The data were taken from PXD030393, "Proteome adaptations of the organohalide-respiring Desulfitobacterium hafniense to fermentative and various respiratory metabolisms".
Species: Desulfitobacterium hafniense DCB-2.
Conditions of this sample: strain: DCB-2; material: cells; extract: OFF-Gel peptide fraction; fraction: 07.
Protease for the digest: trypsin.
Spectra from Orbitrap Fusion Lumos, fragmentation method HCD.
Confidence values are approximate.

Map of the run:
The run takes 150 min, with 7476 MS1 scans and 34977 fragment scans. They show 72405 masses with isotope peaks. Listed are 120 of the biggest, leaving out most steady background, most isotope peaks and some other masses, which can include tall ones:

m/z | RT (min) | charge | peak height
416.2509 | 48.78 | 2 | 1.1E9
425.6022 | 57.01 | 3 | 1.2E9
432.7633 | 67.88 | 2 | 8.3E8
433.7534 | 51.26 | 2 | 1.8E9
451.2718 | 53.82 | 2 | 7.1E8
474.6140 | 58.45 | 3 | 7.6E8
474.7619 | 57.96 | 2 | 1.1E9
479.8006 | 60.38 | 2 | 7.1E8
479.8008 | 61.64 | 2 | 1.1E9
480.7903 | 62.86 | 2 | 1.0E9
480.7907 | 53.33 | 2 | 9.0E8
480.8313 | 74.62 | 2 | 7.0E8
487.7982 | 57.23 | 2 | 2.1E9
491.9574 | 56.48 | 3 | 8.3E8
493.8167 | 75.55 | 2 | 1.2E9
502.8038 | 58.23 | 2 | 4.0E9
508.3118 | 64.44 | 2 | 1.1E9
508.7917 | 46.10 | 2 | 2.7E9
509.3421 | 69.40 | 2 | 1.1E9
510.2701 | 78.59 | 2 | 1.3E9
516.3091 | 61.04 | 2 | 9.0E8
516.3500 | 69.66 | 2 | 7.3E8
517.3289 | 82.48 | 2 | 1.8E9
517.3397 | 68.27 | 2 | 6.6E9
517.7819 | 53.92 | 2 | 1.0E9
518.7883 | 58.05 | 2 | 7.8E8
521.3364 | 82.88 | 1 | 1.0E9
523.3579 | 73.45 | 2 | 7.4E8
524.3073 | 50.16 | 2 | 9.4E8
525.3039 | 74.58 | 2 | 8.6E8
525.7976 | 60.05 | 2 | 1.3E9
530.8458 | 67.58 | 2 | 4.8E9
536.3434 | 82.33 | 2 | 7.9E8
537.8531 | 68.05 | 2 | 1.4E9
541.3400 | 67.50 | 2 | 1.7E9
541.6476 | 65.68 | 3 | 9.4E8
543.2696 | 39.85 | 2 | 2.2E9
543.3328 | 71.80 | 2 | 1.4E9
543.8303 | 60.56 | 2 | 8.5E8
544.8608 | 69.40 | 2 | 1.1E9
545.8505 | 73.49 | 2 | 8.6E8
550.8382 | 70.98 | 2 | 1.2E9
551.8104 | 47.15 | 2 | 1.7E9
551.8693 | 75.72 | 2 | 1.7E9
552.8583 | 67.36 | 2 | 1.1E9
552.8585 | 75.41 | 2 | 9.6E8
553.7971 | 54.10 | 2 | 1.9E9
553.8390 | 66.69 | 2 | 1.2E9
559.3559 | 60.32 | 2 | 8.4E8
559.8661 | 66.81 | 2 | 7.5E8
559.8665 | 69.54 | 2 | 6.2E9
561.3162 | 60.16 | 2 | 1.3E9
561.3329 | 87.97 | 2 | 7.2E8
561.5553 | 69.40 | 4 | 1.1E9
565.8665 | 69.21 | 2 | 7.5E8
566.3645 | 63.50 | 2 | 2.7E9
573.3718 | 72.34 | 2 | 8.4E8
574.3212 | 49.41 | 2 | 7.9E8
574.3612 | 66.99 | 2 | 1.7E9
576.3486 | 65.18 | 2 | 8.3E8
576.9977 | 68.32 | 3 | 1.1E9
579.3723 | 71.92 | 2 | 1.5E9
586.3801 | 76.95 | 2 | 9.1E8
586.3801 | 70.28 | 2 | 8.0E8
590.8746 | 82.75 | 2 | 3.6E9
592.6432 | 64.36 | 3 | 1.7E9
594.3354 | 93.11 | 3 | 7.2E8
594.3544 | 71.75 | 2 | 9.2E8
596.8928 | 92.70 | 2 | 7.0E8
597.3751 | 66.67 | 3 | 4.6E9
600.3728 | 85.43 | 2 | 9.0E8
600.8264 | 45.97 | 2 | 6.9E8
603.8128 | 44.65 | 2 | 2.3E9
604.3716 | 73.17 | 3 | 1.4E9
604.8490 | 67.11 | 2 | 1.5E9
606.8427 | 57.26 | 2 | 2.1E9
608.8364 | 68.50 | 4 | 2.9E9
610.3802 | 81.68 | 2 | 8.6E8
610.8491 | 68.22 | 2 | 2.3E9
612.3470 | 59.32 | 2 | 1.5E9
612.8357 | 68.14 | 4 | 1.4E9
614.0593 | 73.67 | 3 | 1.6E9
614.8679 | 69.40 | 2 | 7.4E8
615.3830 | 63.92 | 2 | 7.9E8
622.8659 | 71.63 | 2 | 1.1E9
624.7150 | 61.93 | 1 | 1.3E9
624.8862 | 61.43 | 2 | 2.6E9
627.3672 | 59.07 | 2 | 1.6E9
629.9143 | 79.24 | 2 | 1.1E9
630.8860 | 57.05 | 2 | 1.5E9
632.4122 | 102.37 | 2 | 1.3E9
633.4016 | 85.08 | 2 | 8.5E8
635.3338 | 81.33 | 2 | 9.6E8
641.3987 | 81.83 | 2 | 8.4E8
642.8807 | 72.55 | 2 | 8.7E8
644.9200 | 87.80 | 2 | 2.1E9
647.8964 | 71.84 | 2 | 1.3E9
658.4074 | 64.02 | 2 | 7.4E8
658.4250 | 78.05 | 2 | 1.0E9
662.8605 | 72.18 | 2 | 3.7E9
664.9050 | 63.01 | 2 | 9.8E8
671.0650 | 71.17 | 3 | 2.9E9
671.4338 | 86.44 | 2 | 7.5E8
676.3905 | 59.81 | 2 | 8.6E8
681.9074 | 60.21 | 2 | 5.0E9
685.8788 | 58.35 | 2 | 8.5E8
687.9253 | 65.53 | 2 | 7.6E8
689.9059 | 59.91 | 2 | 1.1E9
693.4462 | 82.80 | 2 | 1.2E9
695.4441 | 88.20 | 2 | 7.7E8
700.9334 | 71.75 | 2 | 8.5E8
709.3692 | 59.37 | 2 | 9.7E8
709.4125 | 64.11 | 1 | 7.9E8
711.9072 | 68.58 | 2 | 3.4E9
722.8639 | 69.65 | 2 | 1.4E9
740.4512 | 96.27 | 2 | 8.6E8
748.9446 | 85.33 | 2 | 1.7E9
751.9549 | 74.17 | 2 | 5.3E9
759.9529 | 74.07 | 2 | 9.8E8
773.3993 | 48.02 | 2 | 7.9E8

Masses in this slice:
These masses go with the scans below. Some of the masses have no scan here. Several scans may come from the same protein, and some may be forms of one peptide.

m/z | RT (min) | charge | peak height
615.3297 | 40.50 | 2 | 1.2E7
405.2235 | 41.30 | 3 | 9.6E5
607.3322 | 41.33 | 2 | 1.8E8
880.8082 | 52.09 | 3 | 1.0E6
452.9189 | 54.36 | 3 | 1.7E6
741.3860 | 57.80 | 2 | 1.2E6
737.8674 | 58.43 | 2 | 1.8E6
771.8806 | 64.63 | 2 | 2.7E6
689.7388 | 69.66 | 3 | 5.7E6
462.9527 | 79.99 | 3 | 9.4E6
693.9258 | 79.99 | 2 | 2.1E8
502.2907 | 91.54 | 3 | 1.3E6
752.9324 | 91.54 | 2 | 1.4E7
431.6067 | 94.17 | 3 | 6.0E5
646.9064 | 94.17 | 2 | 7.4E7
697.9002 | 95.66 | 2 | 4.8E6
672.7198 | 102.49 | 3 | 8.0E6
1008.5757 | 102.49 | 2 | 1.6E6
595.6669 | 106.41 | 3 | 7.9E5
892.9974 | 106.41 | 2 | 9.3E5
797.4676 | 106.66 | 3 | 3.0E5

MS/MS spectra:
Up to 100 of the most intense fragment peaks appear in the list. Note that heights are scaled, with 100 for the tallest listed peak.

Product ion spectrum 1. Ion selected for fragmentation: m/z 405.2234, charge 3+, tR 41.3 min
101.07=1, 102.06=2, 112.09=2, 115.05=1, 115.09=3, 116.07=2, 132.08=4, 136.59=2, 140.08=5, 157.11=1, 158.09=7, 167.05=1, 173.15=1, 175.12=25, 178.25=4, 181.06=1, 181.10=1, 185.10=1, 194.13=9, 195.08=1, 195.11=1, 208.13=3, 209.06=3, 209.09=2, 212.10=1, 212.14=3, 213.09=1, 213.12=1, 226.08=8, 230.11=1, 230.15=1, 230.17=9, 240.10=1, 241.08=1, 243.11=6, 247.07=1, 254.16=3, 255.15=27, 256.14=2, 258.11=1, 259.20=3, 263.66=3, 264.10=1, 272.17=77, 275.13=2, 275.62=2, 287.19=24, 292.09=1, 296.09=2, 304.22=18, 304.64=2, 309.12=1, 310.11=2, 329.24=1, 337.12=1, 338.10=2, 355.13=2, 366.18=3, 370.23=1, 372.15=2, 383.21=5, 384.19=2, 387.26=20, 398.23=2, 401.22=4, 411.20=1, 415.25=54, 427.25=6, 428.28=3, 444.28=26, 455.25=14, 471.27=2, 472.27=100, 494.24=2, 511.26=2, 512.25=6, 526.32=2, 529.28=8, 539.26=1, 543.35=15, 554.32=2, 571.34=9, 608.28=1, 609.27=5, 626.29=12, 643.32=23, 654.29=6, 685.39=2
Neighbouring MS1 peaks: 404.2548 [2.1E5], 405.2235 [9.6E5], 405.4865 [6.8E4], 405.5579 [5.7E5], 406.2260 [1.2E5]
Peak annotations: 101.07 is imm(Q), 102.06 is imm(E), 112.09 is imm(R-NH3), 136.59 is y2^2, 157.11 is y1-H2O, 158.09 is y1-NH3, 175.12 is y1, 230.11 is int. QE-CO, 230.17 is tag ion, 240.10 is int. QE-H2O, 243.11 is int. NQ, 254.16 is y2-H2O, 255.15 is y2-NH3, 256.14 is y4-H2O^2, 258.11 is int. QE, 259.20 is a1, 272.17 is y2, 287.19 is b1, 372.15 is int. NQE, 383.21 is y3-H2O, 384.19 is y3-NH3, 387.26 is a2, 398.23 is b2-NH3, 401.22 is y3, 415.25 is b2, 444.28 is a3, 455.25 is b3-NH3, 472.27 is b3, 511.26 is y4-H2O, 512.25 is y4-NH3, 529.28 is y4, 543.35 is a4, 554.32 is b4-NH3, 571.34 is b4, 626.29 is y5-NH3, 643.32 is y5, 685.39 is b5
Top hit: [TMT6plex]-GQGVNQEPR
Assignment confidence: near certain, 99%

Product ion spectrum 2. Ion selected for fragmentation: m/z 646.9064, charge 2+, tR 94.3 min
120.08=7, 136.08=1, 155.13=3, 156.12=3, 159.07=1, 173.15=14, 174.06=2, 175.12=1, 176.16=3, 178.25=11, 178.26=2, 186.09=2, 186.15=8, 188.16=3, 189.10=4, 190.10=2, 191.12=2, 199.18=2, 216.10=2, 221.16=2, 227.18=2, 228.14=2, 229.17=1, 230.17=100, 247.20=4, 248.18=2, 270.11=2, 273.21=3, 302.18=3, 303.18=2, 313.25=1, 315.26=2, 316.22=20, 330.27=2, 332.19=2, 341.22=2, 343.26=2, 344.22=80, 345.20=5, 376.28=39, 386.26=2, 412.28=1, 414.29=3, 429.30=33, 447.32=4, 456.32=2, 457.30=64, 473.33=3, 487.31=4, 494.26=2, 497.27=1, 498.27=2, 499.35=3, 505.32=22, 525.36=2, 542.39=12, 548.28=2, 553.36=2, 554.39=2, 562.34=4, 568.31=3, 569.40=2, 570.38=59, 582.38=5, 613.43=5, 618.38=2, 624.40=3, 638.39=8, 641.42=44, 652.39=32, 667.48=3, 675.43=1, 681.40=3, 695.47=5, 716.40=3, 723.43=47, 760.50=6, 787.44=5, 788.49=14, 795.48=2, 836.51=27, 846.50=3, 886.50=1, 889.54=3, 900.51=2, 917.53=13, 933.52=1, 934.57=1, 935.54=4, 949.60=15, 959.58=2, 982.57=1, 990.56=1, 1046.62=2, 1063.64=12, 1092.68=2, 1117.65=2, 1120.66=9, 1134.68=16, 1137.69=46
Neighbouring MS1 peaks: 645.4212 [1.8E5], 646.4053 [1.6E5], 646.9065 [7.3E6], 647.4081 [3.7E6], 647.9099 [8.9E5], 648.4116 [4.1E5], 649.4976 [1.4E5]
Peak annotations: 120.08 is imm(F), 199.18 is int. LL-CO, 227.18 is int. LL, 230.17 is tag ion, 316.22 is a1, 344.22 is b1, 376.28 is y1, 429.30 is a2, 457.30 is b2, 487.31 is y2-H2O, 505.32 is y2, 542.39 is a3, 553.36 is b3-NH3, 570.38 is b3, 613.43 is a4, 624.40 is b4-NH3, 638.39 is precursor-NH3^2, 641.42 is b4, 652.39 is y3, 723.43 is y4, 760.50 is a5, 788.49 is b5, 836.51 is y5, 889.54 is a6, 900.51 is b6-NH3, 917.53 is b6, 949.60 is y6
Top hit: [TMT6plex]-NLLAFEK[TMT6plex]
Assignment confidence: near certain, 99%

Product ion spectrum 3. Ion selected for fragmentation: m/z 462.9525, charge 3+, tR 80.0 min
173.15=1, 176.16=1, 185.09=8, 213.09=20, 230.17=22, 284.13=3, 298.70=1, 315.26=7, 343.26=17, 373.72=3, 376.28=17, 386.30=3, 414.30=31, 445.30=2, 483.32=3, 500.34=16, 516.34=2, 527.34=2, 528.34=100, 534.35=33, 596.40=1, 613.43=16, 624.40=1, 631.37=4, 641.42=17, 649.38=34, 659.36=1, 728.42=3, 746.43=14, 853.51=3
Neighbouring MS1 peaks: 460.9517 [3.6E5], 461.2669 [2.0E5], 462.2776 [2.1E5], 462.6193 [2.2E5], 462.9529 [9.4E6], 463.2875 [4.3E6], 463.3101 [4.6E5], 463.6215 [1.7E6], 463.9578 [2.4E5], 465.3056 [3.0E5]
Peak annotations: 185.09 is int. PD-CO, 213.09 is int. PD, 230.17 is tag ion, 284.13 is int. PDA, 315.26 is a1, 343.26 is b1, 373.72 is y5^2, 376.28 is y1, 386.30 is a2, 414.30 is b2, 445.30 is y2-H2O, 500.34 is a3, 516.34 is y3-H2O, 528.34 is b3, 534.35 is y3, 613.43 is a4, 624.40 is b4-NH3, 631.37 is y4-H2O, 641.42 is b4, 649.38 is y4, 728.42 is y5-H2O, 746.43 is y5, 853.51 is b6
Top hit: [TMT6plex]-LANLPDASK[TMT6plex]
Assignment confidence: near certain, 99%

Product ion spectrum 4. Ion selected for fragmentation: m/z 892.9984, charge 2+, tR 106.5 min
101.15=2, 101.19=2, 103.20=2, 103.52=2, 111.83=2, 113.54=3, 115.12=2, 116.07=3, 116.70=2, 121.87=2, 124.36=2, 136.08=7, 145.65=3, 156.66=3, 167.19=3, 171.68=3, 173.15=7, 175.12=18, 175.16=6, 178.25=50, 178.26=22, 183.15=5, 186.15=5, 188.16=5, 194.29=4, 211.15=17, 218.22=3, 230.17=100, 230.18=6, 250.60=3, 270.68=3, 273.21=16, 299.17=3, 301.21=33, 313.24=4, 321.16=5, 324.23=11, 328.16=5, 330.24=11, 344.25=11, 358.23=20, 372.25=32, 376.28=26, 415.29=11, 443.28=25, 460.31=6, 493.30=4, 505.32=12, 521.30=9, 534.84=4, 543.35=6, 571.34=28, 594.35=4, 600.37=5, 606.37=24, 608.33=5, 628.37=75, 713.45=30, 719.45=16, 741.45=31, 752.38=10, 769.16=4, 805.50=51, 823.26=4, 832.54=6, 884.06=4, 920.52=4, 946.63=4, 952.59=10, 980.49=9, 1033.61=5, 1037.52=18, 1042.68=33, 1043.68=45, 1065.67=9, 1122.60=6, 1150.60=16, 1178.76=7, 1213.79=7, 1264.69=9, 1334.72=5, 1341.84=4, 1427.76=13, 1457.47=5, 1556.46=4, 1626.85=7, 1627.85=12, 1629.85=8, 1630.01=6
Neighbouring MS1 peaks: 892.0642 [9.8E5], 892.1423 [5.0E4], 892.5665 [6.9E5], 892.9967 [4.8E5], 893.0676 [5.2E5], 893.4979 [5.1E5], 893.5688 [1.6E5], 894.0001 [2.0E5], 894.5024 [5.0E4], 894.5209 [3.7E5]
Peak annotations: 136.08 is imm(Y), 175.12 is y1, 230.17 is tag ion, 321.16 is y2-NH3, 330.24 is a1, 358.23 is b1, 493.30 is a2, 521.30 is b2, 608.33 is b3, 752.38 is b5, 805.50 is y7, 920.52 is y8, 980.49 is b7, 1033.61 is y9, 1037.52 is b8, 1122.60 is a9, 1150.60 is b9, 1264.69 is y12, 1334.72 is b11, 1427.76 is y13
Top hit: [TMT6plex]-QYSGSIDGLIALYR
Assignment confidence: near certain, 99%

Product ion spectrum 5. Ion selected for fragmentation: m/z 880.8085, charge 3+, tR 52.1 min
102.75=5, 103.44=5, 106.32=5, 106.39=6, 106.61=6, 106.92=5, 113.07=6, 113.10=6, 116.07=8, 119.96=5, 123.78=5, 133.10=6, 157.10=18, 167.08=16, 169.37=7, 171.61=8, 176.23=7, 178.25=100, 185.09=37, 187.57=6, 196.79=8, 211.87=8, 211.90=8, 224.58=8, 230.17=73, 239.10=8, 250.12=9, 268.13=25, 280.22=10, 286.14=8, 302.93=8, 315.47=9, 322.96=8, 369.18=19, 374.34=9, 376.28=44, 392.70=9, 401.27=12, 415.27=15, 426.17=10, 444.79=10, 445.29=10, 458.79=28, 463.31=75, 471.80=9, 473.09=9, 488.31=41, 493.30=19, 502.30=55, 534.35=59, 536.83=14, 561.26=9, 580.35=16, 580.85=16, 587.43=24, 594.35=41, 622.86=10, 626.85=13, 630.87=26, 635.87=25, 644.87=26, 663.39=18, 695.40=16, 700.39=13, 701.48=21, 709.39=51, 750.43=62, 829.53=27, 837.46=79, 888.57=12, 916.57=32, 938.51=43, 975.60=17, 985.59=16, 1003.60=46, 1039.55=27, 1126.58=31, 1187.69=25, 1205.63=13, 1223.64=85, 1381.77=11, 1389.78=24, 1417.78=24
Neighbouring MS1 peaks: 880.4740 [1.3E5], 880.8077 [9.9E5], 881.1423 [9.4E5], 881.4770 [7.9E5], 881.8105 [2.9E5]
Peak annotations: 157.10 is int. SP-CO, 167.08 is int. SP-H2O, 185.09 is int. SP, 230.17 is tag ion, 268.13 is int. PST-H2O, 286.14 is int. PST, 376.28 is y1, 415.27 is b3^2, 458.79 is b4^2, 463.31 is y2, 493.30 is b5-H2O^2, 502.30 is b5^2, 534.35 is y3, 587.43 is b1, 594.35 is b7^2, 635.87 is b8-H2O^2, 644.87 is b8^2, 663.39 is y4, 700.39 is b9-H2O^2, 701.48 is b2, 709.39 is b9^2, 750.43 is y5, 829.53 is b3, 837.46 is y6, 888.57 is a4, 916.57 is b4, 938.51 is y7, 975.60 is a5, 985.59 is b5-H2O, 1003.60 is b5, 1039.55 is y8, 1126.58 is y9, 1187.69 is b7, 1205.63 is y10-H2O, 1223.64 is y10, 1389.78 is a9, 1417.78 is b9
Top hit: [TMT6plex]-K[TMT6plex]NQSSPSTEPSTTSSEASK[TMT6plex]
Assignment confidence: near certain, 99%

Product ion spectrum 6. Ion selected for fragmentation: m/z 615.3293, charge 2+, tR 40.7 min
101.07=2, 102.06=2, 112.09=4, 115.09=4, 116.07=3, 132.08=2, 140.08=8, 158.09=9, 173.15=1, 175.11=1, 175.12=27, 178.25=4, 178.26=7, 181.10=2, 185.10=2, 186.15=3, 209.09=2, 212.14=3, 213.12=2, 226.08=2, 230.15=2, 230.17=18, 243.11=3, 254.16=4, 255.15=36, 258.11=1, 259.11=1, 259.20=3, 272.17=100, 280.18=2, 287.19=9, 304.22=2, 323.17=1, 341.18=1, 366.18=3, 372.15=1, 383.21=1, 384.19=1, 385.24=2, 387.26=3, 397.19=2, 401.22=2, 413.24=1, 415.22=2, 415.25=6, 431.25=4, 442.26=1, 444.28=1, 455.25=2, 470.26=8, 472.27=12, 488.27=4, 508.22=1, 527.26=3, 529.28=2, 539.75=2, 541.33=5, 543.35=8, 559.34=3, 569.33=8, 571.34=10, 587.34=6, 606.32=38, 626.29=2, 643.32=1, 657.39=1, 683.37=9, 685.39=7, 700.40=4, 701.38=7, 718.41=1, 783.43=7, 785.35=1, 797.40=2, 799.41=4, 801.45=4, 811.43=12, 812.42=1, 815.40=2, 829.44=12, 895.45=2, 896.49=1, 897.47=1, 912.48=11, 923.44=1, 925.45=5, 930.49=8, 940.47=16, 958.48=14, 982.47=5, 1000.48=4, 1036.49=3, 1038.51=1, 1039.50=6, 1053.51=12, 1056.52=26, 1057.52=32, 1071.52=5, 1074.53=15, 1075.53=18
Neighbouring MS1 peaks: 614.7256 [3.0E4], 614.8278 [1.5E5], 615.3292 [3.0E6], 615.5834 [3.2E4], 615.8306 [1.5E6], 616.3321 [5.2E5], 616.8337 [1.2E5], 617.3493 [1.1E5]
Peak annotations: -
Top hit: unassigned

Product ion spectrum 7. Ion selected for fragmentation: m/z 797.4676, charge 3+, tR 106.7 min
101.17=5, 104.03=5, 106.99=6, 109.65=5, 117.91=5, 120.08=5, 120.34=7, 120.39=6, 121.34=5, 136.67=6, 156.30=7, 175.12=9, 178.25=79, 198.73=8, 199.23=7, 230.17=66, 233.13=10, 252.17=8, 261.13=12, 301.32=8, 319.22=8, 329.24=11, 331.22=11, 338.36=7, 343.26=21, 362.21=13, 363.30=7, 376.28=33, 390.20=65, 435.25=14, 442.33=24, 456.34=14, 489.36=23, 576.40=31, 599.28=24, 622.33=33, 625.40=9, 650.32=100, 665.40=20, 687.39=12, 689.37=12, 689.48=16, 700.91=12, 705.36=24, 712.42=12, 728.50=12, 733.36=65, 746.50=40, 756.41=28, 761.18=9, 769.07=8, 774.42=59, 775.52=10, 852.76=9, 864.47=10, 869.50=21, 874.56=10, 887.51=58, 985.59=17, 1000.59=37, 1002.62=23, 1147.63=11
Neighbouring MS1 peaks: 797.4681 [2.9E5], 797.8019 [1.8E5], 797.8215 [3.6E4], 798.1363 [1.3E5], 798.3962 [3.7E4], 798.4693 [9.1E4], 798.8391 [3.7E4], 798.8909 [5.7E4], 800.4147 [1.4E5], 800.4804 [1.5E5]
Peak annotations: 230.17 is tag ion, 331.22 is b1, 376.28 is y1, 489.36 is y2, 576.40 is y3, 687.39 is b5, 689.48 is y4, 746.50 is y5, 756.41 is b6-H2O, 774.42 is b6, 869.50 is b7-H2O, 874.56 is y6, 887.51 is b7, 985.59 is y7-NH3, 1000.59 is b8, 1002.62 is y7, 1147.63 is b9
Top hit: [TMT6plex]-TVAEGSLLM[Oxidation]LQQQGLSLK[TMT6plex]
Assignment confidence: near certain, 99%

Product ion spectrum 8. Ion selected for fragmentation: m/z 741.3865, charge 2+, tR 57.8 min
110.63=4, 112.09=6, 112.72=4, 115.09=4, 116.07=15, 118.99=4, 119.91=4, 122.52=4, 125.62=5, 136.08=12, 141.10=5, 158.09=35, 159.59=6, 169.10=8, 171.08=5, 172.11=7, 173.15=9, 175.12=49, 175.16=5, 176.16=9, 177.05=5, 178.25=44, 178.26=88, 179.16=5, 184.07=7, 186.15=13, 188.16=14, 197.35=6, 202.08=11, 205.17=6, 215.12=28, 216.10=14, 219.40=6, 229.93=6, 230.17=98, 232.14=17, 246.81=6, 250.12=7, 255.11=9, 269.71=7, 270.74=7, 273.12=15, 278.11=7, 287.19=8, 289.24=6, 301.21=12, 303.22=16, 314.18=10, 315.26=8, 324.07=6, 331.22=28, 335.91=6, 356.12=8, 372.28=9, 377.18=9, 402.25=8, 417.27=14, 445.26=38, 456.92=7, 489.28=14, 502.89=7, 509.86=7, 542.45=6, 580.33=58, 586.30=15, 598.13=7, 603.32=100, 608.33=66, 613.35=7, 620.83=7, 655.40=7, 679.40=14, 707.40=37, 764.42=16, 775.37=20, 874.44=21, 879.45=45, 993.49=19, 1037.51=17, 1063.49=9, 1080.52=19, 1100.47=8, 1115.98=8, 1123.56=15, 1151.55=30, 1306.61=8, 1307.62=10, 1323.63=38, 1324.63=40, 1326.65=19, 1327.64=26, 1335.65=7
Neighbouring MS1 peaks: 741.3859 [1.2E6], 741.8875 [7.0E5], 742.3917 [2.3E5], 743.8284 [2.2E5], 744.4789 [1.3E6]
Peak annotations: 112.09 is imm(R-NH3), 136.08 is imm(Y), 158.09 is y1-NH3, 175.12 is y1, 184.07 is int. NS-H2O, 202.08 is int. NS, 215.12 is y2-NH3, 230.17 is tag ion, 232.14 is y2, 250.12 is int. NY-CO, 255.11 is int. NSA-H2O, 273.12 is int. NSA, 278.11 is int. NY, 303.22 is a1, 314.18 is y3-NH3, 331.22 is b1, 377.18 is int. NYV, 402.25 is y4, 417.27 is a2, 445.26 is b2, 489.28 is y5, 580.33 is a3, 586.30 is y6-NH3, 603.32 is y6, 608.33 is b3, 679.40 is a4, 707.40 is b4, 764.42 is b5, 775.37 is y8, 874.44 is y9, 879.45 is b6, 993.49 is b7, 1037.51 is y10, 1063.49 is b8-NH3, 1080.52 is b8, 1123.56 is a9, 1151.55 is b9
Top hit: [TMT6plex]-TNYVGDNSAVGR
Assignment confidence: near certain, 99%

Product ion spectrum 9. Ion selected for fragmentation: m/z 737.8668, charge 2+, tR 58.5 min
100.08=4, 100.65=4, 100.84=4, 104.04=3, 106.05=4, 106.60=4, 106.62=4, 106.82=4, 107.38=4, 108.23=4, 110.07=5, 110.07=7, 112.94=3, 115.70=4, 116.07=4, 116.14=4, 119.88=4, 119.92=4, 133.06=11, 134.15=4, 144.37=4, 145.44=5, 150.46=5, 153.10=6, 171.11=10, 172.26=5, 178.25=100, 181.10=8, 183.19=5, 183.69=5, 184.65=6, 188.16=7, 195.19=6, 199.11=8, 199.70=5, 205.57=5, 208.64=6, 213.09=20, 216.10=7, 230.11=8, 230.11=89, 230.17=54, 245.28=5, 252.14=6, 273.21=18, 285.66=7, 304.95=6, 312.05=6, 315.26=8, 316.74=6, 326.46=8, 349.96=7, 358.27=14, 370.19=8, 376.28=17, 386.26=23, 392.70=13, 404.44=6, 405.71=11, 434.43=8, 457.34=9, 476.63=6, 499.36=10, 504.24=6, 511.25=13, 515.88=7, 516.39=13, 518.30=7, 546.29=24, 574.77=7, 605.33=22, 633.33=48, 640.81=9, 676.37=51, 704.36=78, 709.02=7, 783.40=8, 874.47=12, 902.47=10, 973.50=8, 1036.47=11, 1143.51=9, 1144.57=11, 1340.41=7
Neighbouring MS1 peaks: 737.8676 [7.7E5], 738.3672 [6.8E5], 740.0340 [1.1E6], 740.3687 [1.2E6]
Peak annotations: 133.06 is y1, 213.09 is y2-NH3, 230.11 is y2, 230.17 is tag ion, 358.27 is a2, 386.26 is b2, 518.30 is a3, 546.29 is b3, 605.33 is a4, 633.33 is b4, 676.37 is a5, 704.36 is b5, 783.40 is b6-H2O, 874.47 is a7, 902.47 is b7, 973.50 is b8, 1144.57 is b10
Top hit: [TMT6plex]-GVC[Carbamidomethyl]SAPTAGNTPN
Assignment confidence: near certain, 99%

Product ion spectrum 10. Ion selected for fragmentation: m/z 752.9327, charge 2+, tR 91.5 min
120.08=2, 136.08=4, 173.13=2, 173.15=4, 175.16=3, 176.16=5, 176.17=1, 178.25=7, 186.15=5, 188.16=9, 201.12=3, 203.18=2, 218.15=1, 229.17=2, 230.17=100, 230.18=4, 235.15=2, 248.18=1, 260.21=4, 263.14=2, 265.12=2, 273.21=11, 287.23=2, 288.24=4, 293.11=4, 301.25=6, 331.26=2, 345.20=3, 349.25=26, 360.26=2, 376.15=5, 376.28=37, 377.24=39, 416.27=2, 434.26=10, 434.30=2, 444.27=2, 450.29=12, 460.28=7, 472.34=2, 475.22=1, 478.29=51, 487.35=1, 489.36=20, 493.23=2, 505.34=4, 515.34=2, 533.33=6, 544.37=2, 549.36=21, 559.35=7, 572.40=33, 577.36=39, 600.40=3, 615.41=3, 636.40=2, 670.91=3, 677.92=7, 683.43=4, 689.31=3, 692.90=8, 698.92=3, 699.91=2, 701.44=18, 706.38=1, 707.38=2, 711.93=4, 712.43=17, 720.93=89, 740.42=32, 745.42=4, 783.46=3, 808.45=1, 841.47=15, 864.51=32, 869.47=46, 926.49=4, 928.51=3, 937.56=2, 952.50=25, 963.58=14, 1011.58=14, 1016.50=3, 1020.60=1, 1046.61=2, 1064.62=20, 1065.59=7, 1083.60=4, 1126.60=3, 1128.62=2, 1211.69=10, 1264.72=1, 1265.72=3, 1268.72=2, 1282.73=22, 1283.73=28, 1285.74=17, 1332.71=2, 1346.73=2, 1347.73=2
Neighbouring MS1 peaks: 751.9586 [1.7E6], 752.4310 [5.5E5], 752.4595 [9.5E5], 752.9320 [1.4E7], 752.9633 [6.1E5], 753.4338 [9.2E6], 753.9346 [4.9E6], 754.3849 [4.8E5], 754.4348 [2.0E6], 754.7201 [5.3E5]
Peak annotations: 120.08 is imm(F), 136.08 is imm(Y), 230.17 is tag ion, 349.25 is a1, 376.28 is y1, 377.24 is b1, 450.29 is a2, 460.28 is b2-H2O, 472.34 is y2-NH3, 478.29 is b2, 489.36 is y2, 493.23 is int. TVYE, 549.36 is a3, 559.35 is b3-H2O, 572.40 is y3-CH4SO, 577.36 is b3, 636.40 is y3, 701.44 is y4-CH4SO, 712.43 is a4, 720.93 is precursor-CH4SO^2, 740.42 is b4, 841.47 is a5, 864.51 is y5-CH4SO, 869.47 is b5, 928.51 is y5, 952.50 is b6-CH4SO, 963.58 is y6-CH4SO, 1016.50 is b6, 1064.62 is y7-CH4SO, 1065.59 is b7-CH4SO, 1128.62 is y7
Top hit: [TMT6plex]-FTVYEM[Oxidation]IK[TMT6plex]
Assignment confidence: near certain, 99%

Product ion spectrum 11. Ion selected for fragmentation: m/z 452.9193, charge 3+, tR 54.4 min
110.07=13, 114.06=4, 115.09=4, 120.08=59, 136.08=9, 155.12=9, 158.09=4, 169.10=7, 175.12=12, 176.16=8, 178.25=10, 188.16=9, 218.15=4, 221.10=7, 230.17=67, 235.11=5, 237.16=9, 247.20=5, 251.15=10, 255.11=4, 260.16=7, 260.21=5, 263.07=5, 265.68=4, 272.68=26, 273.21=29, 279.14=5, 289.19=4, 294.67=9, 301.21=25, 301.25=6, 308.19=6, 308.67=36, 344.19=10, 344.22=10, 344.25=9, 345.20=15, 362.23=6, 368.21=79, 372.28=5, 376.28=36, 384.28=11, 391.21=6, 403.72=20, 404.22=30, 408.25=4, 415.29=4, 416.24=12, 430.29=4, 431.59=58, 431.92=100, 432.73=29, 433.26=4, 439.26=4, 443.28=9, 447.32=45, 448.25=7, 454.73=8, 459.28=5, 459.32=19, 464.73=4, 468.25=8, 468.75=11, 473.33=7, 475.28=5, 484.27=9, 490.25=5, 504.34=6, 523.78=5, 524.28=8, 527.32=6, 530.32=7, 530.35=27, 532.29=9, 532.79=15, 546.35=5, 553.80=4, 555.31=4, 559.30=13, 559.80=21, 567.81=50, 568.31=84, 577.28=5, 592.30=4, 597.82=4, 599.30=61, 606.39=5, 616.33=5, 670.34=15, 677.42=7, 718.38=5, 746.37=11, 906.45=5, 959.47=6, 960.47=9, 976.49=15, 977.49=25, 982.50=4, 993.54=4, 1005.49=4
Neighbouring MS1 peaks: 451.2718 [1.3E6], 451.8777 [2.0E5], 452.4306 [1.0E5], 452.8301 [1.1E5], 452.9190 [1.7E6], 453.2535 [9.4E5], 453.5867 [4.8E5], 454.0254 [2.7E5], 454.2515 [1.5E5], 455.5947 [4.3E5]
Peak annotations: -
Top hit: no reliable match

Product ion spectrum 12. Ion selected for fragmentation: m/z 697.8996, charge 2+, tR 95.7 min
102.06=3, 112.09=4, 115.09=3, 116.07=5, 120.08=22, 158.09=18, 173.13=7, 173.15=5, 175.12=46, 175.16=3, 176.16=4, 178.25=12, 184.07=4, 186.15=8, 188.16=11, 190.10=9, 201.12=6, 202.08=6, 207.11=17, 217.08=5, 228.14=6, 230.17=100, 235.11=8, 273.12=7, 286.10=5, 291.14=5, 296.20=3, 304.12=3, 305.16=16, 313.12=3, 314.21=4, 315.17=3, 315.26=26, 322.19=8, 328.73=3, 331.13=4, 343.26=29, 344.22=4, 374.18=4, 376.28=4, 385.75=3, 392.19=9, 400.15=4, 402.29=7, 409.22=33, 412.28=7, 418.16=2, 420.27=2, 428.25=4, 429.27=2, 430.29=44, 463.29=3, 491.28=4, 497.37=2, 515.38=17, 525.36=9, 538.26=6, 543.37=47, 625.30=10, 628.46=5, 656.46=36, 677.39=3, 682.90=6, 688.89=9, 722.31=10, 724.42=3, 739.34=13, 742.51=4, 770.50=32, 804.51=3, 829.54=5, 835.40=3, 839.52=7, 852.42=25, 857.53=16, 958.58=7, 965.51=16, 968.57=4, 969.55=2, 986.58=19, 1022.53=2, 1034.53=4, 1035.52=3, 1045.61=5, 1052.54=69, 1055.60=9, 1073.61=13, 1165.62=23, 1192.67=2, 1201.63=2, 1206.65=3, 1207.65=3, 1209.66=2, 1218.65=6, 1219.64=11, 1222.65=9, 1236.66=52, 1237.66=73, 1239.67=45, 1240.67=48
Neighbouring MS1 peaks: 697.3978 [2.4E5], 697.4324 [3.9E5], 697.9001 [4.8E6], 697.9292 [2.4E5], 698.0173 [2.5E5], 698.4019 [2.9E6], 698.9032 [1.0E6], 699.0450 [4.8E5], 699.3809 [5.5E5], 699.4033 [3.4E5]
Peak annotations: 102.06 is imm(E), 112.09 is imm(R-NH3), 120.08 is imm(F), 158.09 is y1-NH3, 173.13 is int. SI-CO, 175.12 is y1, 184.07 is int. NS-H2O, 201.12 is int. SI, 202.08 is int. NS, 207.11 is int. SF-CO, 217.08 is int. SE, 228.14 is int. LN, 230.17 is tag ion, 235.11 is int. SF, 286.10 is int. SES-H2O, 296.20 is int. SIL-H2O, 304.12 is int. SES, 305.16 is y2-NH3, 313.12 is int. NSE-H2O, 314.21 is int. SIL, 315.17 is int. LNS, 315.26 is a1, 322.19 is y2, 331.13 is int. NSE, 343.26 is b1, 392.19 is y3-NH3, 402.29 is a2, 409.22 is y3, 412.28 is b2-H2O, 418.16 is int. NSES, 428.25 is int. SILN, 430.29 is b2, 515.38 is a3, 525.36 is b3-H2O, 538.26 is y4, 543.37 is b3, 625.30 is y5, 628.46 is a4, 656.46 is b4, 688.89 is precursor-H2O^2, 722.31 is y6-NH3, 739.34 is y6, 742.51 is a5, 770.50 is b5, 829.54 is a6, 835.40 is y7-NH3, 839.52 is b6-H2O, 852.42 is y7, 857.53 is b6, 958.58 is a7, 965.51 is y8, 968.57 is b7-H2O, 969.55 is b7-NH3, 986.58 is b7, 1034.53 is y9-H2O, 1035.52 is y9-NH3, 1045.61 is a8, 1052.54 is y9, 1055.60 is b8-H2O, 1073.61 is b8
Top hit: [TMT6plex]-LSILNSESFR
Assignment confidence: near certain, 99%

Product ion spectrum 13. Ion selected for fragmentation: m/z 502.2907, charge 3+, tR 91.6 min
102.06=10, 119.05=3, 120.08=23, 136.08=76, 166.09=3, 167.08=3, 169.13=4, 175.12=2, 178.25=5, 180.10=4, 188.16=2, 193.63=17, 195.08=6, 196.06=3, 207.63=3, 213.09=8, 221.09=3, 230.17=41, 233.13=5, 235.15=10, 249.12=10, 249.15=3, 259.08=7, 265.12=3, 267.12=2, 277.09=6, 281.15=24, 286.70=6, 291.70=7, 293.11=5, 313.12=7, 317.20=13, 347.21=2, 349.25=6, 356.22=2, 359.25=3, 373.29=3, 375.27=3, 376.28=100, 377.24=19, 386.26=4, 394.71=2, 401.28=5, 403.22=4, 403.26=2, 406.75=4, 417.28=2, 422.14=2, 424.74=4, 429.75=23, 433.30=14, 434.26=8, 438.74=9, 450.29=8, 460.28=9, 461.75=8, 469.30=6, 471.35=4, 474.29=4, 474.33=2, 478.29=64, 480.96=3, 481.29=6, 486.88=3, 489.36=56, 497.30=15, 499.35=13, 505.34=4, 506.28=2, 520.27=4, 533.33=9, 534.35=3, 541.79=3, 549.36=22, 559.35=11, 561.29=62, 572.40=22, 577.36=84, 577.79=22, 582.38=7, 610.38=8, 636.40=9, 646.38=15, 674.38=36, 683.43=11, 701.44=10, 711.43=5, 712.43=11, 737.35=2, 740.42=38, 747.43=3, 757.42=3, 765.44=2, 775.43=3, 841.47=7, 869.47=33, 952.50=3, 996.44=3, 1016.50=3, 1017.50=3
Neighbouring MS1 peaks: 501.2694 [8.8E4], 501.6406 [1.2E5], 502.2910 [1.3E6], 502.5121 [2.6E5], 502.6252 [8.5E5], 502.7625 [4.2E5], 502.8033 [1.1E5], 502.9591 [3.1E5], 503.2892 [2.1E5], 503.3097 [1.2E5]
The same neutral mass as scan 10, at another charge and at about the same time. The peaks in common include that scan's b2, b3, b4, b5, b6, y1, y2 and y3.
Peak annotations: 102.06 is imm(E), 120.08 is imm(F), 136.08 is imm(Y), 230.17 is tag ion, 259.08 is int. EM[Oxidation]-H2O, 265.12 is int. YE-CO, 277.09 is int. EM[Oxidation], 293.11 is int. YE, 349.25 is a1, 359.25 is y1-NH3, 376.28 is y1, 377.24 is b1, 450.29 is a2, 460.28 is b2-H2O, 471.35 is y2-H2O, 478.29 is b2, 480.96 is precursor-CH4SO^3, 489.36 is y2, 549.36 is a3, 559.35 is b3-H2O, 572.40 is y3-CH4SO, 577.36 is b3, 636.40 is y3, 701.44 is y4-CH4SO, 712.43 is a4, 740.42 is b4, 747.43 is y4-H2O, 765.44 is y4, 841.47 is a5, 869.47 is b5, 952.50 is b6-CH4SO, 1016.50 is b6, 1017.50 is b6+i
Top hit: [TMT6plex]-FTVYEM[Oxidation]IK[TMT6plex]
Assignment confidence: near certain, 99%

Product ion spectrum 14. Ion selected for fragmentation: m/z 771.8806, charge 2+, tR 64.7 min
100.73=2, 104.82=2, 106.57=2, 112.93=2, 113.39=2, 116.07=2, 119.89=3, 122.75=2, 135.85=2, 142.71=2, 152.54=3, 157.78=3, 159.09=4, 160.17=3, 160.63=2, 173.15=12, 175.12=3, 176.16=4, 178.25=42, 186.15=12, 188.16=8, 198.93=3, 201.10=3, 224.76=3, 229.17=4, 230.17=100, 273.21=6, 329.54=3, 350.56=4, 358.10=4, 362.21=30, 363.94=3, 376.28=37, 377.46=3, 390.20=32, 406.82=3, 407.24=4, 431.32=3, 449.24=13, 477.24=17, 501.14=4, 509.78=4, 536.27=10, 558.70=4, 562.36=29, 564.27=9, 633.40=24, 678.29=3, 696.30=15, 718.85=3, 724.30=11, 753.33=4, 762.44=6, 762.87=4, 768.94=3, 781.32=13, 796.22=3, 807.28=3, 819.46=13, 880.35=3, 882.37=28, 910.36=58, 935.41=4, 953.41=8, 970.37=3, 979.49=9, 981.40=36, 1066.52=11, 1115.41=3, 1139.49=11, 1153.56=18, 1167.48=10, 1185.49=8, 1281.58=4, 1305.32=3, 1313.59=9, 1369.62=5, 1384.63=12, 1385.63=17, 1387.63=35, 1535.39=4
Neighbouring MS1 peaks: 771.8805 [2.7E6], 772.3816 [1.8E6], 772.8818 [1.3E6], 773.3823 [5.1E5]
Peak annotations: 159.09 is imm(W), 230.17 is tag ion, 362.21 is a1, 376.28 is y1, 390.20 is b1, 449.24 is a2, 477.24 is b2, 536.27 is a3, 562.36 is y2, 564.27 is b3, 633.40 is y3, 696.30 is a4, 724.30 is b4, 753.33 is a5, 762.44 is y4, 762.87 is precursor-H2O^2, 781.32 is b5, 819.46 is y5, 882.37 is a6, 910.36 is b6, 953.41 is a7, 979.49 is y6, 981.40 is b7, 1066.52 is y7, 1139.49 is a8, 1153.56 is y8, 1167.48 is b8
Top hit: [TMT6plex]-C[Carbamidomethyl]SSC[Carbamidomethyl]GEAWK[TMT6plex]
Assignment confidence: near certain, 99%

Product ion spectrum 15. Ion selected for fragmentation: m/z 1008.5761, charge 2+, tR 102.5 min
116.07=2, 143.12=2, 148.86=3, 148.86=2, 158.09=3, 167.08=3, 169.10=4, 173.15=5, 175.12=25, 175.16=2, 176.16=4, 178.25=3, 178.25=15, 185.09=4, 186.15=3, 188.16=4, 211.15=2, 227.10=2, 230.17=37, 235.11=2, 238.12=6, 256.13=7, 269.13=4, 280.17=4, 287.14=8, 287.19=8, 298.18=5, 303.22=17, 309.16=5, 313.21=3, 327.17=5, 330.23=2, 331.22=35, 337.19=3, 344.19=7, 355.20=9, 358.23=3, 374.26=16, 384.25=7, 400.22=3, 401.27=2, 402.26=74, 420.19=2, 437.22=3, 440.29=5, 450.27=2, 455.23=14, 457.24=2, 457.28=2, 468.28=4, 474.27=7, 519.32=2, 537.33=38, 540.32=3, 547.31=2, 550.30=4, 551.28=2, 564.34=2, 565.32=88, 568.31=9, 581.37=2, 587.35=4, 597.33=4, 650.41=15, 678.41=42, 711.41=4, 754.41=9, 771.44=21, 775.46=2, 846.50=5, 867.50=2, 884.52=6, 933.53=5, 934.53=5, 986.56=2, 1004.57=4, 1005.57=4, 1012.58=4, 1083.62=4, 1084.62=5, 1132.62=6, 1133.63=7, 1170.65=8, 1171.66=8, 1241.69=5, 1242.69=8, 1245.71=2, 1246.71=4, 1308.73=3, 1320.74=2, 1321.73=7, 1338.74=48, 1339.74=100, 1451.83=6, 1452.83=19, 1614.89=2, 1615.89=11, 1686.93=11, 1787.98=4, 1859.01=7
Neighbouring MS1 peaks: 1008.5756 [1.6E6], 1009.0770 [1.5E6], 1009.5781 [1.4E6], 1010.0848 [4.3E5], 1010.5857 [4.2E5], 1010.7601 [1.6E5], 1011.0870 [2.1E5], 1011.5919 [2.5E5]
Peak annotations: 158.09 is y1-NH3, 167.08 is int. PS-H2O, 169.10 is int. PA, 175.12 is y1, 185.09 is int. PS, 211.15 is int. LP, 230.17 is tag ion, 235.11 is int. AY, 238.12 is int. PAS-H2O, 256.13 is int. PAS, 280.17 is int. LPS-H2O, 287.14 is y2-NH3, 298.18 is int. LPS, 303.22 is a1, 327.17 is int. PASA, 331.22 is b1, 355.20 is int. PSLG, 374.26 is a2, 384.25 is b2-H2O, 400.22 is y3-NH3, 402.26 is b2, 455.23 is int. PASAQ, 457.24 is y4-NH3, 468.28 is int. PSLGI, 474.27 is y4, 537.33 is a3, 547.31 is b3-H2O, 565.32 is b3, 568.31 is int. PASAQL, 587.35 is y5, 597.33 is int. PSLGIE, 650.41 is a4, 678.41 is b4, 754.41 is y7-NH3, 771.44 is y7, 775.46 is b5, 846.50 is b6, 867.50 is y8-NH3, 884.52 is y8, 933.53 is b7, 934.53 is b7+i, 986.56 is b8-H2O, 1004.57 is b8, 1005.57 is b8+i, 1012.58 is y9, 1083.62 is y10, 1084.62 is y10+i, 1132.62 is b9, 1133.63 is b9+i, 1170.65 is y11, 1171.66 is y11+i, 1241.69 is y12, 1245.71 is b10, 1320.74 is y13-H2O, 1321.73 is y13-NH3, 1338.74 is y13, 1451.83 is y14, 1614.89 is y15
Top hit: [TMT6plex]-TAYLPASAQLPSLGIER
Assignment confidence: near certain, 99%

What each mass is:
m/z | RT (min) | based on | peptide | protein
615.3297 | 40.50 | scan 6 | unknown | -
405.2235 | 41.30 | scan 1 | [TMT6plex]-GQGVNQEPR | Glycolate oxidase iron-sulfur subunit (B8FWM0)
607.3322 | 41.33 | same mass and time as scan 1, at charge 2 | [TMT6plex]-GQGVNQEPR | Glycolate oxidase iron-sulfur subunit (B8FWM0)
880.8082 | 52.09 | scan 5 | [TMT6plex]-K[TMT6plex]NQSSPSTEPSTTSSEASK[TMT6plex] | Inner-membrane translocator (B8FSS7)
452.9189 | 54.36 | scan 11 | unknown | -
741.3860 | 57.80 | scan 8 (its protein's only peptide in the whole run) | [TMT6plex]-TNYVGDNSAVGR | Peptidase M56 BlaR1 (B8G1I8) (rests on one peptide)
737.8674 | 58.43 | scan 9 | [TMT6plex]-GVC[Carbamidomethyl]SAPTAGNTPN | DNA binding domain protein, excisionase family (B8FWR4)
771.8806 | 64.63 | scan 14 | [TMT6plex]-C[Carbamidomethyl]SSC[Carbamidomethyl]GEAWK[TMT6plex] | Glycolate oxidase iron-sulfur subunit (B8FWM0)
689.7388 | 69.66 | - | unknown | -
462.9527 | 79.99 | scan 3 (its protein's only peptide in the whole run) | [TMT6plex]-LANLPDASK[TMT6plex] | Uncharacterized protein (B8FYU3) (rests on one peptide)
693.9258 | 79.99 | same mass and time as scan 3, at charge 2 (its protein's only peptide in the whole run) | [TMT6plex]-LANLPDASK[TMT6plex] | Uncharacterized protein (B8FYU3) (rests on one peptide)
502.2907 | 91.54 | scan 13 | [TMT6plex]-FTVYEM[Oxidation]IK[TMT6plex] | DNA binding domain protein, excisionase family (B8FWR4)
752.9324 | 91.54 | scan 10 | [TMT6plex]-FTVYEM[Oxidation]IK[TMT6plex] | DNA binding domain protein, excisionase family (B8FWR4)
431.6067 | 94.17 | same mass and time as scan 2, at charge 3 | [TMT6plex]-NLLAFEK[TMT6plex] | Glycolate oxidase iron-sulfur subunit (B8FWM0)
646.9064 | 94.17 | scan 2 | [TMT6plex]-NLLAFEK[TMT6plex] | Glycolate oxidase iron-sulfur subunit (B8FWM0)
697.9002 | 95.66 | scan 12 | [TMT6plex]-LSILNSESFR | DNA binding domain protein, excisionase family (B8FWR4)
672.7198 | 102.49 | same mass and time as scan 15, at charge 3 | [TMT6plex]-TAYLPASAQLPSLGIER | Inner-membrane translocator (B8FSS7)
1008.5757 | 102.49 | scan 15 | [TMT6plex]-TAYLPASAQLPSLGIER | Inner-membrane translocator (B8FSS7)
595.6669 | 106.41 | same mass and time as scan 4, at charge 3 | [TMT6plex]-QYSGSIDGLIALYR | DNA binding domain protein, excisionase family (B8FWR4)
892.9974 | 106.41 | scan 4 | [TMT6plex]-QYSGSIDGLIALYR | DNA binding domain protein, excisionase family (B8FWR4)
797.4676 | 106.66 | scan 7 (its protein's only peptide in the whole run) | [TMT6plex]-TVAEGSLLM[Oxidation]LQQQGLSLK[TMT6plex] | DEAD_2 domain protein (B8FYP7) (rests on one peptide)

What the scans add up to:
- Scans 1, 2 and 14: 3 peptides of Glycolate oxidase iron-sulfur subunit (Dhaf_4517, B8FWM0). These scans cover residues 241-247, 257-265 and 325-333 of its 434 residues.
- Scans 4, 9, 10, 12 and 13: 4 peptides of DNA binding domain protein, excisionase family (Dhaf_4561, B8FWR4). These scans cover residues 20-27, 56-68, 132-145 and 305-314 of its 335 residues.
- Scans 5 and 15: 2 peptides of Inner-membrane translocator (Dhaf_2257, B8FSS7). These scans cover residues 185-201 and 369-387 of its 409 residues.